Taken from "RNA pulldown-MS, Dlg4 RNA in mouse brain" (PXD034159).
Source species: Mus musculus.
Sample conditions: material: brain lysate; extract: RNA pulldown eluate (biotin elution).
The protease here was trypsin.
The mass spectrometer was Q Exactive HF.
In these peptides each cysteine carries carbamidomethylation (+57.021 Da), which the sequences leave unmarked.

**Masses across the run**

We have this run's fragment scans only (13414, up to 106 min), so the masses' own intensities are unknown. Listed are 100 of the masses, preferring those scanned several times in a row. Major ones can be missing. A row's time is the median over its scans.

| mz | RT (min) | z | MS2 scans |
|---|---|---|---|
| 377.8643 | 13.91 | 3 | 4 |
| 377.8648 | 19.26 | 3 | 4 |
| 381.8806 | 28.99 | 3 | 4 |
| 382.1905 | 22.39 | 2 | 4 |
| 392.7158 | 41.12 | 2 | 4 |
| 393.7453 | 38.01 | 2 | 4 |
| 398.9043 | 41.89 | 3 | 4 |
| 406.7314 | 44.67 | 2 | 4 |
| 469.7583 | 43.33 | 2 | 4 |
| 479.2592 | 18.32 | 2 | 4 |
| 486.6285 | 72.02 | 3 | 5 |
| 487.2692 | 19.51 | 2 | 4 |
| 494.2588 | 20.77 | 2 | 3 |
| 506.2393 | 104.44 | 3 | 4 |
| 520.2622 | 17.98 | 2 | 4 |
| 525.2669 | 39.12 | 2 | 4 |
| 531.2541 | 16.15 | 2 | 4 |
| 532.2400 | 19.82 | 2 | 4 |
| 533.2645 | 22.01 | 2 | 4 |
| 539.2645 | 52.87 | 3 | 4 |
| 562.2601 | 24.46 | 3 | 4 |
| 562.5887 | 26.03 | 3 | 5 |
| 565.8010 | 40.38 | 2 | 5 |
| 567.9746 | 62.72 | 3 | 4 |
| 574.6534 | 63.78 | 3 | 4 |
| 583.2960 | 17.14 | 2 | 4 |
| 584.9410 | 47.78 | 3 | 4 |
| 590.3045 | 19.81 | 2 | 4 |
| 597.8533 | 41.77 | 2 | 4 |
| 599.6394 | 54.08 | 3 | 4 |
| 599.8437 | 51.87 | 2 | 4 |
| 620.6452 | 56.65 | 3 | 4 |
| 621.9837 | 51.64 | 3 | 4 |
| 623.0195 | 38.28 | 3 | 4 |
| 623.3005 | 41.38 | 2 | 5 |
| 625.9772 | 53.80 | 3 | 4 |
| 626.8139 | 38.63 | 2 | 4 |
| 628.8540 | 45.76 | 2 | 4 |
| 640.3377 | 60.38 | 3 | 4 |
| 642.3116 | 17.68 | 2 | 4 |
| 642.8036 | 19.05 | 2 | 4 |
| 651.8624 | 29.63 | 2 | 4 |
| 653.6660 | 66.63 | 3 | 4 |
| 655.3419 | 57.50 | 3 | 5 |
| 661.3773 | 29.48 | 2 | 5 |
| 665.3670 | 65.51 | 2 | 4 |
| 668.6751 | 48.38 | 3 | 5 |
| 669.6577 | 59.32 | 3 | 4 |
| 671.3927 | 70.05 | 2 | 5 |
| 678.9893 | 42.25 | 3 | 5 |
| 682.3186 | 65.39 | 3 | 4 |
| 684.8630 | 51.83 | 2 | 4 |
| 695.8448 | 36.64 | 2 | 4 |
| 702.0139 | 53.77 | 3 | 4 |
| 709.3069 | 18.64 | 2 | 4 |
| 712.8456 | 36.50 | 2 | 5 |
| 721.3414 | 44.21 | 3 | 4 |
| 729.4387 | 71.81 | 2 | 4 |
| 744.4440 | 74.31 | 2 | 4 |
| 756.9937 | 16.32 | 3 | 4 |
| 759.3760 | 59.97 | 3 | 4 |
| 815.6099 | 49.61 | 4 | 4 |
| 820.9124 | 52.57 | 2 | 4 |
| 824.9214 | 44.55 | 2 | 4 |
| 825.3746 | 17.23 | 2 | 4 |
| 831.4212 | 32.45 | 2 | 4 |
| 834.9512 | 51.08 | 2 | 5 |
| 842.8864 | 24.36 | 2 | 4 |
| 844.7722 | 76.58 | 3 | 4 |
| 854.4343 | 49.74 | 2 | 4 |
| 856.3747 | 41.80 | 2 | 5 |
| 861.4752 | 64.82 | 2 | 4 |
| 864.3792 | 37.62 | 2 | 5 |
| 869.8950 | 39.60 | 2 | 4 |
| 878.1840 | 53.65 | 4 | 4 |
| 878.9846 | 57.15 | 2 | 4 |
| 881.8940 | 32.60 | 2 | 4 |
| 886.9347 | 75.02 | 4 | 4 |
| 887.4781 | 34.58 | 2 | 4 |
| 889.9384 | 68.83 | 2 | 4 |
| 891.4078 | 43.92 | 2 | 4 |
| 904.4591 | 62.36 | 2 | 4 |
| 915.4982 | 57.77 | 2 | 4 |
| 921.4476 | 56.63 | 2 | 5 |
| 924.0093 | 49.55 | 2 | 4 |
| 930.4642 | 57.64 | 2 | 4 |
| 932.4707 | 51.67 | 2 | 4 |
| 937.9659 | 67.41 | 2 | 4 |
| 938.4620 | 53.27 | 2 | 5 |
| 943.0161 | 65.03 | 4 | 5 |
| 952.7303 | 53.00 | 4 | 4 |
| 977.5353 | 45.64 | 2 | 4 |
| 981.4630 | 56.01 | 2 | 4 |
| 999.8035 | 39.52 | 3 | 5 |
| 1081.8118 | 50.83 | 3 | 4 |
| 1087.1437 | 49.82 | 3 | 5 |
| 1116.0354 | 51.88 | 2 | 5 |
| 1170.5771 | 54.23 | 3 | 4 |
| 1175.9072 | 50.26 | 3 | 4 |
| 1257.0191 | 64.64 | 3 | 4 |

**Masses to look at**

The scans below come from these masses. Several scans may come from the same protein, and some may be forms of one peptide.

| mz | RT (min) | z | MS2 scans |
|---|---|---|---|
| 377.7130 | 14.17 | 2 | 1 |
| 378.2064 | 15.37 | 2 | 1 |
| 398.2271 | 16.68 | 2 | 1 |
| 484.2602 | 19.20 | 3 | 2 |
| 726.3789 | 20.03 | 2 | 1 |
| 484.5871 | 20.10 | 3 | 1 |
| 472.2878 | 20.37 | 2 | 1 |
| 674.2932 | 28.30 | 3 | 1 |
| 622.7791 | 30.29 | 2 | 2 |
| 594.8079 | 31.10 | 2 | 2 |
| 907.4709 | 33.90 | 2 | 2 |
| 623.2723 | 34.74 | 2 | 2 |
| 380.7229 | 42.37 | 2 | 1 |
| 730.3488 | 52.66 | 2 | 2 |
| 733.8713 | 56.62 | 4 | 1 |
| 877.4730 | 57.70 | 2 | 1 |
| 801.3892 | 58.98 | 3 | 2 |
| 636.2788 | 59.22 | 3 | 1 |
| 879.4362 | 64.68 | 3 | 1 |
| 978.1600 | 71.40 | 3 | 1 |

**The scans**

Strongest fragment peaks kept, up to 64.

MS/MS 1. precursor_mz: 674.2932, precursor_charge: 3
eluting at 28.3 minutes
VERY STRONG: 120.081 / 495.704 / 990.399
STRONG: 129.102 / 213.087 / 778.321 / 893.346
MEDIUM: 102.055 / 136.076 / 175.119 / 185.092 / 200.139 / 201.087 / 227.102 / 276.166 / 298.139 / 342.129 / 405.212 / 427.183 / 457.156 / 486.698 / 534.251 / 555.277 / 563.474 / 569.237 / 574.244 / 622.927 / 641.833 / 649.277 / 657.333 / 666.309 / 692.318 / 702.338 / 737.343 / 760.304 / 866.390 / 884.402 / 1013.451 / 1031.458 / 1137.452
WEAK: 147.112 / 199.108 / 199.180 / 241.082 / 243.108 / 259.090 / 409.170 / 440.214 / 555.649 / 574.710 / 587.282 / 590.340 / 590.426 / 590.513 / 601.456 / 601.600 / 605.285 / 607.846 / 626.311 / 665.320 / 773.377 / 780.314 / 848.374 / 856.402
Fragment ions:
- 120.08: imm. F
- 990.40: y8+
- 495.70: y8++
- 893.35: y7+
- 778.32: y6+
- 213.09: internal-PD
- 276.17: y2+
- 866.39: b8-H2O+
- 534.25: y4+
- 649.28: y5+
- 102.06: a1+
- 884.40: b8+
- 427.18: internal-PEAE
- 298.14: internal-PEA
- 175.12: y1+
- 569.24: y9++
- 200.14: internal-AK
- 227.10: internal-PE
- 201.09: internal-EA
- 405.21: y3+
- 185.09: internal-PD-CO
- 760.30: y6-H2O+
- 737.34: b7-H2O+
- 1013.45: b9-H2O+
- 486.70: y8-H2O++
- 342.13: internal-PDE
- 1031.46: b9+
- 555.28: b5+
- 666.31: b6-H2O+
- 457.16: internal-PDED
- 241.08: b2-H2O+
- 199.11: internal-PE-CO
- 259.09: b2+
- 856.40: a8+
- 440.21: b4-H2O+
Candidate: EEAKPEAEFPDEDEETR (99%)
Source protein: RNA-binding protein 33 (Rbm33, Q9CXK9)

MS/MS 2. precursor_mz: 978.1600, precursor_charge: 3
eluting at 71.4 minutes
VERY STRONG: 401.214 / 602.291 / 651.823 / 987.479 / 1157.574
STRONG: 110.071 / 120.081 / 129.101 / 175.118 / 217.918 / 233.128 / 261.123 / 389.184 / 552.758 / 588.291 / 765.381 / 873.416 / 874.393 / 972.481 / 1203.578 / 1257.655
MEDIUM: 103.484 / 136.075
Fragment ions:
- 401.21: y3+
- 602.29: b12++
- 1157.57: y11+
- 987.48: y9+
- 651.82: b13++
- 175.12: y1+
- 874.39: y8+
- 765.38: b15++
- 1203.58: b12+
- 972.48: p-NH3+++
- 552.76: b11++
- 110.07: imm. H
Candidate: HVDAHATLSDGVVVQVM(ox)GLLSNSGQPER (90%)
Source protein: Ras GTPase-activating protein-binding protein 2 (G3bp2, P97379)

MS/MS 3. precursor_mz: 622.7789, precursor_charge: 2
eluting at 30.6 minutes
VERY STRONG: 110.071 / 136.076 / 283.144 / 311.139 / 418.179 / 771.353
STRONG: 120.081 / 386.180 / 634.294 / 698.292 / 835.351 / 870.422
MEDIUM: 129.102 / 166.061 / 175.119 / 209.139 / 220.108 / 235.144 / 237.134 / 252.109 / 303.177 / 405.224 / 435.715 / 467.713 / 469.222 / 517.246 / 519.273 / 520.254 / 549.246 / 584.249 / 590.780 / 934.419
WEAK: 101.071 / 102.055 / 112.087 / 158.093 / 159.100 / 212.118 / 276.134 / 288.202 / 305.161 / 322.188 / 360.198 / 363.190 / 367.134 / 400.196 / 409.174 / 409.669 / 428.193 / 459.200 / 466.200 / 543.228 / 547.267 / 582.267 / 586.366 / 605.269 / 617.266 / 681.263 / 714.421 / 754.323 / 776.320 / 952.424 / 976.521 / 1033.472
Fragment ions:
- 283.14: a2+
- 418.18: y6++
- 110.07: imm. H
- 771.35: y6-CH4SO+
- 311.14: b2+
- 136.08: imm. Y
- 120.08: imm. F
- 386.18: y6-CH4SO++
- 698.29: y5+
- 835.35: y6+
- 634.29: y5-CH4SO+
- 870.42: y7-CH4SO+
- 467.71: y7++
- 590.78: p-CH4SO++
- 237.13: internal-VH
- 435.72: y7-CH4SO++
- 934.42: y7+
- 175.12: y1+
- 405.22: y3-CH4SO+
- 469.22: y3+
- 520.25: y4-CH4SO+
- 549.25: y8++
- 584.25: y4+
- 209.14: internal-VH-CO
- 252.11: internal-HN
- 517.25: y8-CH4SO++
- 519.27: a4+
- 158.09: y1-NH3+
- 547.27: b4+
- 322.19: y2+
- 409.67: y6-NH3++
- 367.13: internal-HND
- 400.20: internal-YVH
- 112.09: imm. R-NH3
- 459.20: y7-NH3++
- 409.17: y6-H2O++
- 681.26: y5-NH3+
- 305.16: y2-NH3+
Candidate: FYVHNDM(ox)FR (99%)
Source protein: Ras GTPase-activating protein-binding protein 2 (G3bp2, P97379)

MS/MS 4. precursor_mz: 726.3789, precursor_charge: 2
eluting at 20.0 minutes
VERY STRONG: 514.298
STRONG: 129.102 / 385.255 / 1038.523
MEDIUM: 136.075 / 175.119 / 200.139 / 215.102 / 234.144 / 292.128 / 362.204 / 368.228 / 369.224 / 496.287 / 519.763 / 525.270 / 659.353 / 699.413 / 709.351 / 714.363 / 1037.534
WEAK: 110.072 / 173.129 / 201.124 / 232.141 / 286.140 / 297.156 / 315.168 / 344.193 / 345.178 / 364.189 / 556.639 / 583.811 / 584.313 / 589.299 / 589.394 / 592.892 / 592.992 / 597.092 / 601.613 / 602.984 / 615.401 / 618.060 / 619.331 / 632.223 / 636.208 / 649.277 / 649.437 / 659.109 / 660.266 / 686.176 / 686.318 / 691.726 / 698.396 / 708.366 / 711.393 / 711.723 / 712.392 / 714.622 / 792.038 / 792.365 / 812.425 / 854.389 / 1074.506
Fragment ions:
- 1038.52: y9+
- 175.12: y1+
- 519.76: y9++
- 215.10: b2+
- 369.22: y3+
- 619.33: y11++
- 584.31: y5+
- 583.81: y10++
- 286.14: b3+
- 812.43: y7+
Candidate: VDAKPEVQ(deam)SQPPR (95%)
Source protein: Ras GTPase-activating protein-binding protein 2 (G3bp2, P97379)

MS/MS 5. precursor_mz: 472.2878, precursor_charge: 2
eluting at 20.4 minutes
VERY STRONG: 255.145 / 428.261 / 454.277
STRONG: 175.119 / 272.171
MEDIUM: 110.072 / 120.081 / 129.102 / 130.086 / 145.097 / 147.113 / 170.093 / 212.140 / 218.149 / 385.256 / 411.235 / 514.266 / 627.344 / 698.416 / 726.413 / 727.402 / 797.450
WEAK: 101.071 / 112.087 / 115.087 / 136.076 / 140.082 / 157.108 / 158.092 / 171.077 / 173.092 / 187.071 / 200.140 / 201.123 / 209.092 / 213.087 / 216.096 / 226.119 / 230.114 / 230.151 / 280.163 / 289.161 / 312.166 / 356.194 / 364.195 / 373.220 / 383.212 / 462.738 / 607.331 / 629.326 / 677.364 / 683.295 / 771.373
Fragment ions:
- 129.10: y1-H2O+
- 147.11: y1+
- 726.41: b6+
- 218.15: y2+
- 797.45: b7+
- 130.09: y1-NH3+
- 727.40: y6-NH3+
- 200.14: b2+
- 230.15: y4++
- 112.09: imm. R-NH3
- 201.12: y2-NH3+
- 101.07: imm. Q
Candidate: KAREIQAK (35%); something unlisted (65%)
Source protein: Transcriptional enhancer factor TEF-3 (Tead4, Q62296) (or a close relative), if the peptide is right

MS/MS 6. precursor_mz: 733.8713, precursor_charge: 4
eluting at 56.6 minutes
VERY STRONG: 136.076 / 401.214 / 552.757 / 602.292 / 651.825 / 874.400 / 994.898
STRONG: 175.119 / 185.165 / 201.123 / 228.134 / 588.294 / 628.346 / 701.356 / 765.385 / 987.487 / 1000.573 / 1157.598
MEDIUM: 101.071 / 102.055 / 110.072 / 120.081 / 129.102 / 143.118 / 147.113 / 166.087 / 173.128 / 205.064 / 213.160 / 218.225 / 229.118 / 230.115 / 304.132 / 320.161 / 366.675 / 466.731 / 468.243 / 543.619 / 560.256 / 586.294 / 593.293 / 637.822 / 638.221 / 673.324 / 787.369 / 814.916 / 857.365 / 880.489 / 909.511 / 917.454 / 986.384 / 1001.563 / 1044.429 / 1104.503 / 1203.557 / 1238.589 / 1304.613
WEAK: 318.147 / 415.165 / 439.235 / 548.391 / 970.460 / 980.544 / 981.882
The same neutral mass as scan 2, in a different charge state, but 15 min earlier. Recurring here: that scan's b12++, b13++, b15++, y1+, y3+, y8+, y9+ and y11+.
Fragment ions:
- 602.29: b12++
- 651.83: b13++
- 874.40: y8+
- 552.76: b11++
- 401.21: y3+
- 987.49: y9+
- 201.12: internal-LS
- 765.39: b15++
- 175.12: y1+
- 701.36: b14++
- 1157.60: y11+
- 228.13: internal-VQ
- 101.07: imm. Q
- 787.37: y7+
- 673.32: y6+
- 586.29: y5+
- 110.07: imm. H
- 205.06: internal-M(ox)G
- 1304.61: y12+
- 814.92: b16++
- 1203.56: b12+
- 366.68: b7++
- 593.29: b12-H2O++
- 304.13: internal-VM(ox)G
- 560.26: b5+
- 466.73: b9++
- 857.37: y8-NH3+
- 102.06: imm. E
- 543.62: b16+++
- 173.13: internal-LS-CO
- 1104.50: b11+
- 970.46: y9-NH3+
- 318.15: internal-M(ox)GL
Candidate: HVDAHATLSDGVVVQVM(ox)GLLSNSGQPER (99%)
Source protein: Ras GTPase-activating protein-binding protein 2 (G3bp2, P97379)

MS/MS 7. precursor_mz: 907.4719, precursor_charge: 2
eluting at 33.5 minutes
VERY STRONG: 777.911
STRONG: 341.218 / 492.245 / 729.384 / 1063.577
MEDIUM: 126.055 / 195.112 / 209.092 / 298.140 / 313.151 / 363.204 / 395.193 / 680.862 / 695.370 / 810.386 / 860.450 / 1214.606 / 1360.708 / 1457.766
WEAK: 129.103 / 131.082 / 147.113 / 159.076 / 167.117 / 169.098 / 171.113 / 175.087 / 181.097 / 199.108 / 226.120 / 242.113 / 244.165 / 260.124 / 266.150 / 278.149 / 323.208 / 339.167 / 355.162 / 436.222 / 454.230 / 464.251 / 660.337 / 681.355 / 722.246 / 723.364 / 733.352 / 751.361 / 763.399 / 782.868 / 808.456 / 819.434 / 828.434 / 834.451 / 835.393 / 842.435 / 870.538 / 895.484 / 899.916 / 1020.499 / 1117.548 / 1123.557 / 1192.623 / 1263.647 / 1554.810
Fragment ions:
- 777.91: y15++
- 341.22: y3+
- 729.38: y14++
- 1063.58: y10+
- 492.25: internal-PPPAE
- 1360.71: y13+
- 695.37: y6+
- 1457.77: y14+
- 195.11: internal-PP
- 298.14: internal-PAE
- 395.19: internal-PPAE
- 680.86: y13++
- 363.20: internal-PPPA
- 244.17: y2+
- 723.36: a8+
- 181.10: internal-TP-H2O
- 260.12: b3+
- 159.08: b2+
- 355.16: internal-PQE
- 1192.62: y11+
- 242.11: b3-H2O+
- 167.12: internal-PP-CO
- 819.43: y16-H2O++
- 199.11: internal-TP
- 828.43: y16++
- 147.11: y1+
- 171.11: internal-TP-CO
- 169.10: internal-PA
- 339.17: b4-H2O+
- 323.21: y3-H2O+
- 1263.65: y12+
- 895.48: y8+
- 129.10: y1-H2O+
- 131.08: a2+
- 808.46: y7+
- 751.36: b8+
- 454.23: b5+
- 733.35: b8-H2O+
- 436.22: b5-H2O+
- 226.12: internal-PQ
- 266.15: internal-PPA
- 1554.81: y15+
Candidate: SATPPPAEPASLPQEPPK (99%)
Source protein: Ras GTPase-activating protein-binding protein 2 (G3bp2, P97379)

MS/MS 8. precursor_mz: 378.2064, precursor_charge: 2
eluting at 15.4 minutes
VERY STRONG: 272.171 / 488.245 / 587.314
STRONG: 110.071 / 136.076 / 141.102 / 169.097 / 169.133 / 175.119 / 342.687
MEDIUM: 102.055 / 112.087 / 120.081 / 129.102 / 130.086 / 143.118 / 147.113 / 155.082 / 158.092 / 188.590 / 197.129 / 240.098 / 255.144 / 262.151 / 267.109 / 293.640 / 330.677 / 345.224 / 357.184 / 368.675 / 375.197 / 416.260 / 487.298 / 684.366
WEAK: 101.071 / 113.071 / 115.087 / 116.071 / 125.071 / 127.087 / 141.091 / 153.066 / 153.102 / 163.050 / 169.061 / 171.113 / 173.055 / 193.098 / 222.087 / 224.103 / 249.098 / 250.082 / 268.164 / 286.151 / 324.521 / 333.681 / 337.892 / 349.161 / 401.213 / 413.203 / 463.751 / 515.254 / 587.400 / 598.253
Fragment ions:
- 272.17: y2+
- 488.25: y4+
- 587.31: y5+
- 169.13: internal-PV-CO
- 175.12: y1+
- 342.69: y6++
- 141.10: a2+
- 169.10: b2+
- 197.13: internal-PV
- 684.37: y6+
- 255.14: y2-NH3+
- 112.09: imm. R-NH3
- 158.09: y1-NH3+
- 333.68: y6-H2O++
- 413.20: internal-PVSQ(deam)
- 401.21: y3+
- 268.16: b3+
Candidate: APVSQ(deam)PR (99%)
Source protein: Ras GTPase-activating protein-binding protein 2 (G3bp2, P97379)

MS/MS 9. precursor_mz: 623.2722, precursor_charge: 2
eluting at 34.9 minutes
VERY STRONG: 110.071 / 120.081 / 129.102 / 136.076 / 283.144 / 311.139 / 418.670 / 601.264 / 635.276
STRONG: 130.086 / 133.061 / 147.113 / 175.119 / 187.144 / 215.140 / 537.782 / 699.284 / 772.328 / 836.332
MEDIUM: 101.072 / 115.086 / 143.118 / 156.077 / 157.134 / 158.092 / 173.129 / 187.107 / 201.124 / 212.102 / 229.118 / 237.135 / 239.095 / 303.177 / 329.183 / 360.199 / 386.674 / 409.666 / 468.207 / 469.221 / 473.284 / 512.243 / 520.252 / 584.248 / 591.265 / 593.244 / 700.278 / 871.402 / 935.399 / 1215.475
Against scan 3, the neutral mass is about 0.99 Da heavier. The peaks in common include that scan's b2+, y1+, y3+ and y4+. Moved by the same mass, divided by the ion's charge: that scan's y5+ to 699.28, y6+ to 836.33, y6++ to 418.67, y7+ to 935.40, y7++ to 468.21.
Fragment ions:
- 136.08: imm. Y
- 110.07: imm. H
- 418.67: y6++
- 283.14: a2+
- 120.08: imm. F
- 311.14: b2+
- 635.28: y5-CH4SO+
- 699.28: y5+
- 175.12: y1+
- 836.33: y6+
- 469.22: y3+
- 468.21: y7++
- 386.67: y6-CH4SO++
- 409.67: y6-H2O++
- 520.25: y4-CH4SO+
- 158.09: y1-NH3+
- 935.40: y7+
- 584.25: y4+
- 871.40: y7-CH4SO+
- 237.14: internal-VH
Candidate: FYVHN(deam)DM(ox)FR (99%)
Source protein: Ras GTPase-activating protein-binding protein 2 (G3bp2, P97379)

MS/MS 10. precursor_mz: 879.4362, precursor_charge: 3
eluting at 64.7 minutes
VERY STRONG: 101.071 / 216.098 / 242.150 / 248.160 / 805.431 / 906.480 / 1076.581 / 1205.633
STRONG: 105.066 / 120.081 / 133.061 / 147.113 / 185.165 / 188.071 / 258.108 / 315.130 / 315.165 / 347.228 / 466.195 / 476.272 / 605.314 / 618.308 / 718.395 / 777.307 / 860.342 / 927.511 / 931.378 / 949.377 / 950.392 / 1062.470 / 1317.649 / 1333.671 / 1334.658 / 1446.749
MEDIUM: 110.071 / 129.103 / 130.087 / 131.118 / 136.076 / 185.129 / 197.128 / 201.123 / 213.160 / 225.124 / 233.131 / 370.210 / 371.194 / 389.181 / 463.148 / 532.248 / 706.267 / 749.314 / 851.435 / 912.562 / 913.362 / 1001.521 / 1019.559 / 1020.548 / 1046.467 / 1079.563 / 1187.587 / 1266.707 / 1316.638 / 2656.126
Fragment ions:
- 1076.58: y10+
- 906.48: y8+
- 242.15: internal-LQ
- 805.43: y7+
- 1205.63: y11+
- 216.10: b2+
- 101.07: imm. Q
- 248.16: y2+
- 949.38: b9+
- 931.38: b9-H2O+
- 476.27: y4+
- 605.31: y5+
- 147.11: y1+
- 860.34: b8-H2O+
- 777.31: b7+
- 718.40: y6+
- 1062.47: b10+
- 1333.67: y12+
- 347.23: y3+
- 315.13: internal-QEG
- 1446.75: y13+
- 258.11: internal-QE
- 315.17: b3+
- 129.10: y1-H2O+
- 1019.56: y9+
- 370.21: internal-QLQ
- 706.27: b6+
- 201.12: internal-SI
- 185.13: internal-AL
- 463.15: internal-M(ox)DEA
- 1316.64: y12-NH3+
- 371.19: internal-LQE
- 130.09: y1-NH3+
- 749.31: a7+
Candidate: SQVM(ox)DEATALQLQEGLTSIEEVTK (99%)
Source protein: Plectin (Plec, Q9QXS1)

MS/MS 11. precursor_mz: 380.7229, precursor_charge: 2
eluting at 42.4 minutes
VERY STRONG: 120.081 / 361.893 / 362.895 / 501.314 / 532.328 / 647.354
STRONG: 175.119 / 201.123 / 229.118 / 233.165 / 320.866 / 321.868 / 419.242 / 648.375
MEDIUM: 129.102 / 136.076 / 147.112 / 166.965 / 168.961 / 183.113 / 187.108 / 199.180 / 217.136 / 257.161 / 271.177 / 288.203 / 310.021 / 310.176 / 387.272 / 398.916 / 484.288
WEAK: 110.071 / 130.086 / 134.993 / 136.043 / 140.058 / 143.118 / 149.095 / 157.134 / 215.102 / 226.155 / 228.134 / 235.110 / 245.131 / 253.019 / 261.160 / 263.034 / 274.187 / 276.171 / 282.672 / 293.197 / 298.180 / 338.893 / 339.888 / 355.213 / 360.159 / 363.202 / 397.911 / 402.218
Fragment ions: none
Candidate: none found

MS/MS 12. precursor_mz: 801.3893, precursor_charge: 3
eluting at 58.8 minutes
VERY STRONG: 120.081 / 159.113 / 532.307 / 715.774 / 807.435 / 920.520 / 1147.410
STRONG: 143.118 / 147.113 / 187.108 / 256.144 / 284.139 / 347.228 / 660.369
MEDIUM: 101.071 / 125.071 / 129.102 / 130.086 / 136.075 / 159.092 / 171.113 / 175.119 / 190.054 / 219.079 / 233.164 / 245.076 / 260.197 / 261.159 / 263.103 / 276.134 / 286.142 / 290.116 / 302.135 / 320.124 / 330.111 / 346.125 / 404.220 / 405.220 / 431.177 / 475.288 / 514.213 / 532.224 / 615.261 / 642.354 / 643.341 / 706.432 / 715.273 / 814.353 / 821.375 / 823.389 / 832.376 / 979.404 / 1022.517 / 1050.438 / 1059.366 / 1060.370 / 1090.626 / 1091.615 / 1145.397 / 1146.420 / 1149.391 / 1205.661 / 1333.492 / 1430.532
Fragment ions:
- 807.44: y7+
- 920.52: y8+
- 120.08: imm. F
- 159.11: a2+
- 532.31: y5+
- 660.37: y6+
- 187.11: b2+
- 143.12: internal-GI-CO
- 147.11: y1+
- 347.23: y3+
- 643.34: y6-NH3+
- 245.08: internal-DE
- 1205.66: y11+
- 1090.63: y10+
- 233.16: internal-IF-CO
- 302.14: b3+
- 276.13: internal-FQ
- 130.09: y1-NH3+
- 346.13: internal-DET
- 219.08: internal-AM(ox)
- 832.38: b8+
- 129.10: y1-H2O+
- 261.16: internal-IF
- 286.14: internal-DGI
- 615.26: b6-H2O+
- 431.18: b4+
- 171.11: internal-GI
- 260.20: y2+
- 475.29: y4+
- 101.07: imm. Q
- 263.10: internal-FD
- 532.22: b5+
- 642.35: y6-H2O+
- 290.12: internal-AM(ox)A
- 814.35: b8-H2O+
- 404.22: y7++
- 514.21: b5-H2O+
- 979.40: b9+
- 320.12: internal-FDG
- 1050.44: b10+
Candidate: SVDETTQAM(ox)AFDGIIFQGQSLK (99%)
Source protein: Splicing factor U2AF 65 kDa subunit (U2af2, P26369)

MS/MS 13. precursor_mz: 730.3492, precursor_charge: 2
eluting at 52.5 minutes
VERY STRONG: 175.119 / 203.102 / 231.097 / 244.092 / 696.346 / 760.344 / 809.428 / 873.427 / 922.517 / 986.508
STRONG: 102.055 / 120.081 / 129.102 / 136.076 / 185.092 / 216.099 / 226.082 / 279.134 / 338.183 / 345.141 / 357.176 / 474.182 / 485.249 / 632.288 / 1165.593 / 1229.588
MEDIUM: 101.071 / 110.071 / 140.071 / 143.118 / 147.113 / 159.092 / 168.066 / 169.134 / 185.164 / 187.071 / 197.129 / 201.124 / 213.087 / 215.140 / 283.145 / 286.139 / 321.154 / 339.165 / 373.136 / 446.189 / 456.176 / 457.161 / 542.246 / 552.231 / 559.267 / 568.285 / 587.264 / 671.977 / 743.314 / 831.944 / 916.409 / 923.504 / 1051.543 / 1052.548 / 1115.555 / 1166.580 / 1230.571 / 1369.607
Fragment ions:
- 203.10: a2+
- 231.10: b2+
- 809.43: y6-CH4SO+
- 760.34: y5+
- 873.43: y6+
- 244.09: internal-EN
- 696.35: y5-CH4SO+
- 175.12: y1+
- 986.51: y7+
- 922.52: y7-CH4SO+
- 136.08: imm. Y
- 1165.59: y9-CH4SO+
- 632.29: y4+
- 357.18: internal-NEL
- 345.14: b3+
- 226.08: internal-EN-H2O
- 474.18: b4+
- 1229.59: y9+
- 216.10: internal-EN-CO
- 120.08: imm. F
- 338.18: y2+
- 485.25: y3+
- 102.06: imm. E
- 213.09: b2-H2O+
- 1115.56: y8+
- 568.29: y4-CH4SO+
- 101.07: imm. Q
- 743.31: y5-NH3+
- 446.19: a4+
- 456.18: b4-H2O+
- 373.14: internal-ENE
- 321.15: y2-NH3+
- 339.17: internal-NEL-H2O
- 457.16: b4-NH3+
- 587.26: b5+
Candidate: TENELLQM(ox)FYR (99%)
Source protein: Coronin-2A (Coro2a, Q8C0P5)

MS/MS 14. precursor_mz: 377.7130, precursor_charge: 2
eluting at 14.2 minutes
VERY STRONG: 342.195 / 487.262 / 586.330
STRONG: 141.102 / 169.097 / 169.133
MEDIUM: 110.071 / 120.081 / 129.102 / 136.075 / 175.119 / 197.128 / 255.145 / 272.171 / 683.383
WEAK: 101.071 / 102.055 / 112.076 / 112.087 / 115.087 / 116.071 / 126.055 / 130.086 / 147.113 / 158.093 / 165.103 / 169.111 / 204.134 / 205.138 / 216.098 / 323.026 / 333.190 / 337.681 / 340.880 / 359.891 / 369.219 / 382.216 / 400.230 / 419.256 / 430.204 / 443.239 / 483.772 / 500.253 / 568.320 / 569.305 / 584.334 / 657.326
Against scan 8, the neutral mass is about 0.99 Da lighter. Recurring here: that scan's b2+, y1+ and y2+. Moved by the same mass, divided by the ion's charge: that scan's y3+ to 400.23, y4+ to 487.26, y5+ to 586.33, y6+ to 683.38, y6++ to 342.20.
Fragment ions:
- 487.26: y4+
- 586.33: y5+
- 342.20: y6++
- 169.13: internal-PV-CO
- 141.10: a2+
- 169.10: b2+
- 683.38: y6+
- 197.13: internal-PV
- 175.12: y1+
- 272.17: y2+
- 255.15: y2-NH3+
- 101.07: imm. Q
- 333.19: y6-H2O++
- 400.23: y3+
- 112.09: imm. R-NH3
- 568.32: y5-H2O+
- 158.09: y1-NH3+
- 216.10: internal-SQ
- 569.31: y5-NH3+
Candidate: APVSQPR (99%)
Source protein: Ras GTPase-activating protein-binding protein 2 (G3bp2, P97379)

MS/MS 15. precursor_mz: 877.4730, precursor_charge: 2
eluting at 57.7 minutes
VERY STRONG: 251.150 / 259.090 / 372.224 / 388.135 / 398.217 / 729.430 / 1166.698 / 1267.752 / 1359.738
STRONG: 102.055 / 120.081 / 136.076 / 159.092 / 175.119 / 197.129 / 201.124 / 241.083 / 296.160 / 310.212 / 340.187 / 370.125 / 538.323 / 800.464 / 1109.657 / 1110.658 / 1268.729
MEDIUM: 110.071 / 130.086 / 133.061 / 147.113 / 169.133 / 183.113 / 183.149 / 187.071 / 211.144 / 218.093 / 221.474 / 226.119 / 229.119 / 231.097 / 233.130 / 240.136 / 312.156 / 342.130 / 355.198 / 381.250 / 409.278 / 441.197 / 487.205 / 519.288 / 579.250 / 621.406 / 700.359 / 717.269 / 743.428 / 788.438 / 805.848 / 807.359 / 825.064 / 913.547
Fragment ions:
- 372.22: y3+
- 729.43: y6+
- 1166.70: y11+
- 388.14: b3+
- 259.09: b2+
- 1267.75: y12+
- 241.08: b2-H2O+
- 310.21: internal-PVI
- 120.08: imm. F
- 197.13: internal-PV
- 800.46: y7+
- 370.13: b3-H2O+
- 102.06: a1+
- 1110.66: y10+ isotope
- 1109.66: y10+
- 201.12: internal-VT
- 226.12: internal-PQ
- 519.29: y4+
- 183.11: internal-VT-H2O
- 183.15: internal-PL-CO
- 211.14: internal-PL
- 487.21: b4+
- 229.12: internal-EV
- 169.13: internal-PV-CO
- 147.11: y1+
- 381.25: internal-PVIA
- 913.55: y8+
- 231.10: a2+
- 355.20: y3-NH3+
- 130.09: y1-NH3+
Candidate: EEEVTGPVIAPLFPQK (99%)
Source protein: U5 small nuclear ribonucleoprotein 200 kDa helicase (Snrnp200, Q6P4T2)

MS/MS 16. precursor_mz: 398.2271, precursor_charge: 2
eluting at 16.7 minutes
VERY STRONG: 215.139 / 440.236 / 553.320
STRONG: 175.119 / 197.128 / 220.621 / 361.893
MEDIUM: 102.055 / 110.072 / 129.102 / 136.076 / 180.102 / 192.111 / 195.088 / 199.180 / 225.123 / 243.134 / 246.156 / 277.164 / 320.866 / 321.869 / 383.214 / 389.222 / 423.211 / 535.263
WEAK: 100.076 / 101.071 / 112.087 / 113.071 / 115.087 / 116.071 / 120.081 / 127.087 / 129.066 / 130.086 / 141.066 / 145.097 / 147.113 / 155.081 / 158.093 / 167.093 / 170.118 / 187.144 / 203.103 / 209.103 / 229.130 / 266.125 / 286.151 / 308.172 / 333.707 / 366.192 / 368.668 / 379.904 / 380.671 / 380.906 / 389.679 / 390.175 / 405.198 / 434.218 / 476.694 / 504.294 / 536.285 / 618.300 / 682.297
Fragment ions:
- 440.24: y4+
- 215.14: a2+
- 553.32: y5+
- 175.12: y1+
- 220.62: y4++
- 110.07: imm. H
- 243.13: b2+
- 246.16: y2+
- 277.16: y5++
- 383.21: y3+
- 389.22: p-H2O++
- 102.06: a1+
- 423.21: y4-NH3+
- 225.12: b2-H2O+
- 195.09: internal-GH
- 167.09: internal-GH-CO
- 266.13: internal-GHA
- 366.19: y3-NH3+
- 308.17: internal-IGH
- 112.09: imm. R-NH3
- 158.09: y1-NH3+
- 333.71: y6++
- 209.10: internal-HA
- 229.13: y2-NH3+
Candidate: ELIGHAR (99%)
Source protein: Coronin-2A (Coro2a, Q8C0P5)

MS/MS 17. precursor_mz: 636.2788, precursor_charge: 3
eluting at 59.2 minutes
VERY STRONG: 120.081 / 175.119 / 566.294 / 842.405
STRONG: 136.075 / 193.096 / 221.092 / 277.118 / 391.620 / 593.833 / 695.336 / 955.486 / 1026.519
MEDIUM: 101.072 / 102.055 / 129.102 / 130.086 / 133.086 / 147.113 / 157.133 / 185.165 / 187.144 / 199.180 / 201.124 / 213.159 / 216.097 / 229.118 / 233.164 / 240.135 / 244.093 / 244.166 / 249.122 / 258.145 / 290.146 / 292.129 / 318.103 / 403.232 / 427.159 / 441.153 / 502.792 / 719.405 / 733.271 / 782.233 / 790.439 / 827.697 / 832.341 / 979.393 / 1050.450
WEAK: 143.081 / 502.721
Fragment ions:
- 120.08: imm. F
- 842.41: y6+
- 175.12: y1+
- 566.29: y4+
- 136.08: imm. Y
- 955.49: y7+
- 695.34: y5+
- 1026.52: y8+
- 277.12: internal-FE
- 782.23: b6+
- 216.10: a2+
- 102.06: imm. E
- 249.12: internal-FE-CO
- 244.09: b2+
- 403.23: y3+
- 201.12: internal-ID-CO
- 290.15: y2+
- 229.12: internal-ID
Candidate: NEDEM(ox)M(ox)VAIFEYIDR (99%)
Source protein: 5'-3' exoribonuclease 2 (Xrn2, Q9DBR1)

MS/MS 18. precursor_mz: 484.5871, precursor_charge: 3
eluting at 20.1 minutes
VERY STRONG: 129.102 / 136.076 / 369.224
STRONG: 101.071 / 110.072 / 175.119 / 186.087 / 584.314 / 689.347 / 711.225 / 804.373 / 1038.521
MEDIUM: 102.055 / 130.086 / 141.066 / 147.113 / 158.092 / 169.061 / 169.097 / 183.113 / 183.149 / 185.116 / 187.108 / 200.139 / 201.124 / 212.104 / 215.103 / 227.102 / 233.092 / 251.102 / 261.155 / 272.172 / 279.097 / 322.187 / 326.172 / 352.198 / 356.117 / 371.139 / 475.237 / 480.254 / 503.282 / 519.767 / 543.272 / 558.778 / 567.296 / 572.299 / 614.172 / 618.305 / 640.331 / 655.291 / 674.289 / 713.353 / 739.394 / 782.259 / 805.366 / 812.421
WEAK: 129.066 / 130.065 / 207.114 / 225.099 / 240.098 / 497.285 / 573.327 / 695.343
Same neutral mass as scan 4, at another charge and at about the same time. The peaks in common include that scan's b2+, y1+, y3+, y5+, y7+, y9+ and y9++.
Fragment ions:
- 369.22: y3+
- 175.12: y1+
- 1038.52: y9+
- 101.07: imm. Q
- 584.31: y5+
- 102.06: imm. E
- 215.10: b2+
- 640.33: b6+
- 519.77: y9++
- 713.35: y6+
- 567.30: y5-NH3+
- 272.17: y2+
- 739.39: b7+
- 185.12: y3++
- 326.17: internal-PEV
- 187.11: a2+
- 158.09: y1-NH3+
- 812.42: y7+
- 352.20: y3-NH3+
- 480.25: y4-NH3+
- 497.29: y4+
- 695.34: y6-H2O+
Candidate: VDAKPEVQ(deam)SQPPR (99%)
Source protein: Ras GTPase-activating protein-binding protein 2 (G3bp2, P97379)

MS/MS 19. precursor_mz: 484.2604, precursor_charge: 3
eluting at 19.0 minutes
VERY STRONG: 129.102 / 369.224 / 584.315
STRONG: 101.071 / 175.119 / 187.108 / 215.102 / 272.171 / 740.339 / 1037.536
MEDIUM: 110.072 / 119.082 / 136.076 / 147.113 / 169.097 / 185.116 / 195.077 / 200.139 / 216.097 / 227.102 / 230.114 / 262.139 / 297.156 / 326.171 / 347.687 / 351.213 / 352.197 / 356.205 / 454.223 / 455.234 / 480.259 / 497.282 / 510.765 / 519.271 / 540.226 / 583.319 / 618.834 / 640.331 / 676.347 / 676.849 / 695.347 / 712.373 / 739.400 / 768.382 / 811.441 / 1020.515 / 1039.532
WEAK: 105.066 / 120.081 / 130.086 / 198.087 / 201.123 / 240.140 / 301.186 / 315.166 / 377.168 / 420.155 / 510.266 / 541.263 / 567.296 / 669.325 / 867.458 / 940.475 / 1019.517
Compared with scan 18, the neutral mass is about 0.98 Da lighter. Recurring here: that scan's b6+, b7+, y1+, y2+, y3+, y3++, y4+ and y5+. Moved by the same mass, divided by the ion's charge: scan 18's y6+ to 712.37, y7+ to 811.44, y9+ to 1037.54, y9++ to 519.27.
Fragment ions:
- 369.22: y3+
- 584.32: y5+
- 1037.54: y9+
- 175.12: y1+
- 272.17: y2+
- 101.07: imm. Q
- 215.10: b2+
- 187.11: a2+
- 227.10: internal-PE
- 640.33: b6+
- 712.37: y6+
- 352.20: y3-NH3+
- 739.40: b7+
- 326.17: internal-PEV
- 497.28: y4+
- 519.27: y9++
- 185.12: y3++
- 695.35: y6-NH3+
- 200.14: internal-AK
- 1020.52: y9-NH3+
- 216.10: internal-QS
- 811.44: y7+
- 480.26: y4-NH3+
- 347.69: y6-H2O++
- 618.83: y11++
- 676.85: y12++ isotope
- 583.32: y10++
- 676.35: y12++
- 351.21: y3-H2O+
- 510.27: y9-H2O++
- 198.09: internal-QS-H2O
- 940.48: y8+
- 315.17: internal-DAK
- 1019.52: y9-H2O+
- 541.26: internal-PEVQS
- 867.46: b8+
Candidate: VDAKPEVQSQPPR (99%)
Source protein: Ras GTPase-activating protein-binding protein 2 (G3bp2, P97379)

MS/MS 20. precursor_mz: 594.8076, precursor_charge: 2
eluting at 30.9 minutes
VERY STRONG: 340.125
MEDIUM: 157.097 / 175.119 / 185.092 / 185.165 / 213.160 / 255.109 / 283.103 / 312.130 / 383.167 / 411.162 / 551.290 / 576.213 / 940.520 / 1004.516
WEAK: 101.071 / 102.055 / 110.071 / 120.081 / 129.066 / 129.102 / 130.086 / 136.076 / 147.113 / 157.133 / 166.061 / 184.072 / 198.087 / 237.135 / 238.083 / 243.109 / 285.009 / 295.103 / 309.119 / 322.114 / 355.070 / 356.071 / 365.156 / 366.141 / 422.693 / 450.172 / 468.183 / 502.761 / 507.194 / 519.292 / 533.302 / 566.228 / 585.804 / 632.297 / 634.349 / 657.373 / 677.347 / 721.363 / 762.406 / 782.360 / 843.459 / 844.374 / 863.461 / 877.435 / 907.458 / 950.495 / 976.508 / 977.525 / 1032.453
Fragment ions:
- 157.10: a2+
- 940.52: y9-CH4SO+
- 185.09: b2+
- 1004.52: y9+
- 551.29: y10++
- 175.12: y1+
- 519.29: y10-CH4SO++
- 950.50: b10-CH4SO+
- 101.07: imm. Q
- 502.76: y9++
- 721.36: y6+
- 907.46: y8+
- 585.80: p-H2O++
Candidate: SPPSVQSLAM(ox)R (90%)
Source protein: Histone-lysine N-methyltransferase EHMT2 (Ehmt2, Q9Z148)

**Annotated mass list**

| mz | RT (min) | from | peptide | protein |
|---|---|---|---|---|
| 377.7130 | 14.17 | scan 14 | APVSQPR | G3bp2 |
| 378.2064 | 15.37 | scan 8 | APVSQ(deam)PR | G3bp2 |
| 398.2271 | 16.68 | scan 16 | ELIGHAR | Coro2a |
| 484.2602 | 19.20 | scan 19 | VDAKPEVQSQPPR | G3bp2 |
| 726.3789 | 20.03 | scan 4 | VDAKPEVQ(deam)SQPPR | G3bp2 |
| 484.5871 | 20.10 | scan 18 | VDAKPEVQ(deam)SQPPR | G3bp2 |
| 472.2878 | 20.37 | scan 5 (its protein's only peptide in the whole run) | KAREIQAK (only a guess) | Tead4 (or a close relative), if the peptide is right (rests on one peptide) |
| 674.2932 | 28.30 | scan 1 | EEAKPEAEFPDEDEETR | Rbm33 |
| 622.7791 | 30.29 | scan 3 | FYVHNDM(ox)FR | G3bp2 |
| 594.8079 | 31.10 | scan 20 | SPPSVQSLAM(ox)R | Ehmt2 |
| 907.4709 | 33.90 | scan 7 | SATPPPAEPASLPQEPPK | G3bp2 |
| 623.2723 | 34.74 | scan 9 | FYVHN(deam)DM(ox)FR | G3bp2 |
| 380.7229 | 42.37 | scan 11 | unlabelled | - |
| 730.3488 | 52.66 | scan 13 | TENELLQM(ox)FYR | Coro2a |
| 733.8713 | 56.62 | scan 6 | HVDAHATLSDGVVVQVM(ox)GLLSNSGQPER | G3bp2 |
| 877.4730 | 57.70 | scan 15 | EEEVTGPVIAPLFPQK | Snrnp200 |
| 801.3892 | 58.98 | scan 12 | SVDETTQAM(ox)AFDGIIFQGQSLK | U2af2 |
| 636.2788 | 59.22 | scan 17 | NEDEM(ox)M(ox)VAIFEYIDR | Xrn2 |
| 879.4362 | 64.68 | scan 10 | SQVM(ox)DEATALQLQEGLTSIEEVTK | Plec |
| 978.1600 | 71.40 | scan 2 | HVDAHATLSDGVVVQVM(ox)GLLSNSGQPER | G3bp2 |

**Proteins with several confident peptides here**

- Scans 2, 3, 4, 6, 7, 8, 9, 14, 18 and 19: 5 peptides of Ras GTPase-activating protein-binding protein 2 (G3bp2, P97379). These scans cover residues 79-106, 124-132, 225-242 and 271-290 of its 482 residues.
- Scans 13 and 16: 2 peptides of Coronin-2A (Coro2a, Q8C0P5). These scans cover residues 127-133 and 478-488 of its 524 residues.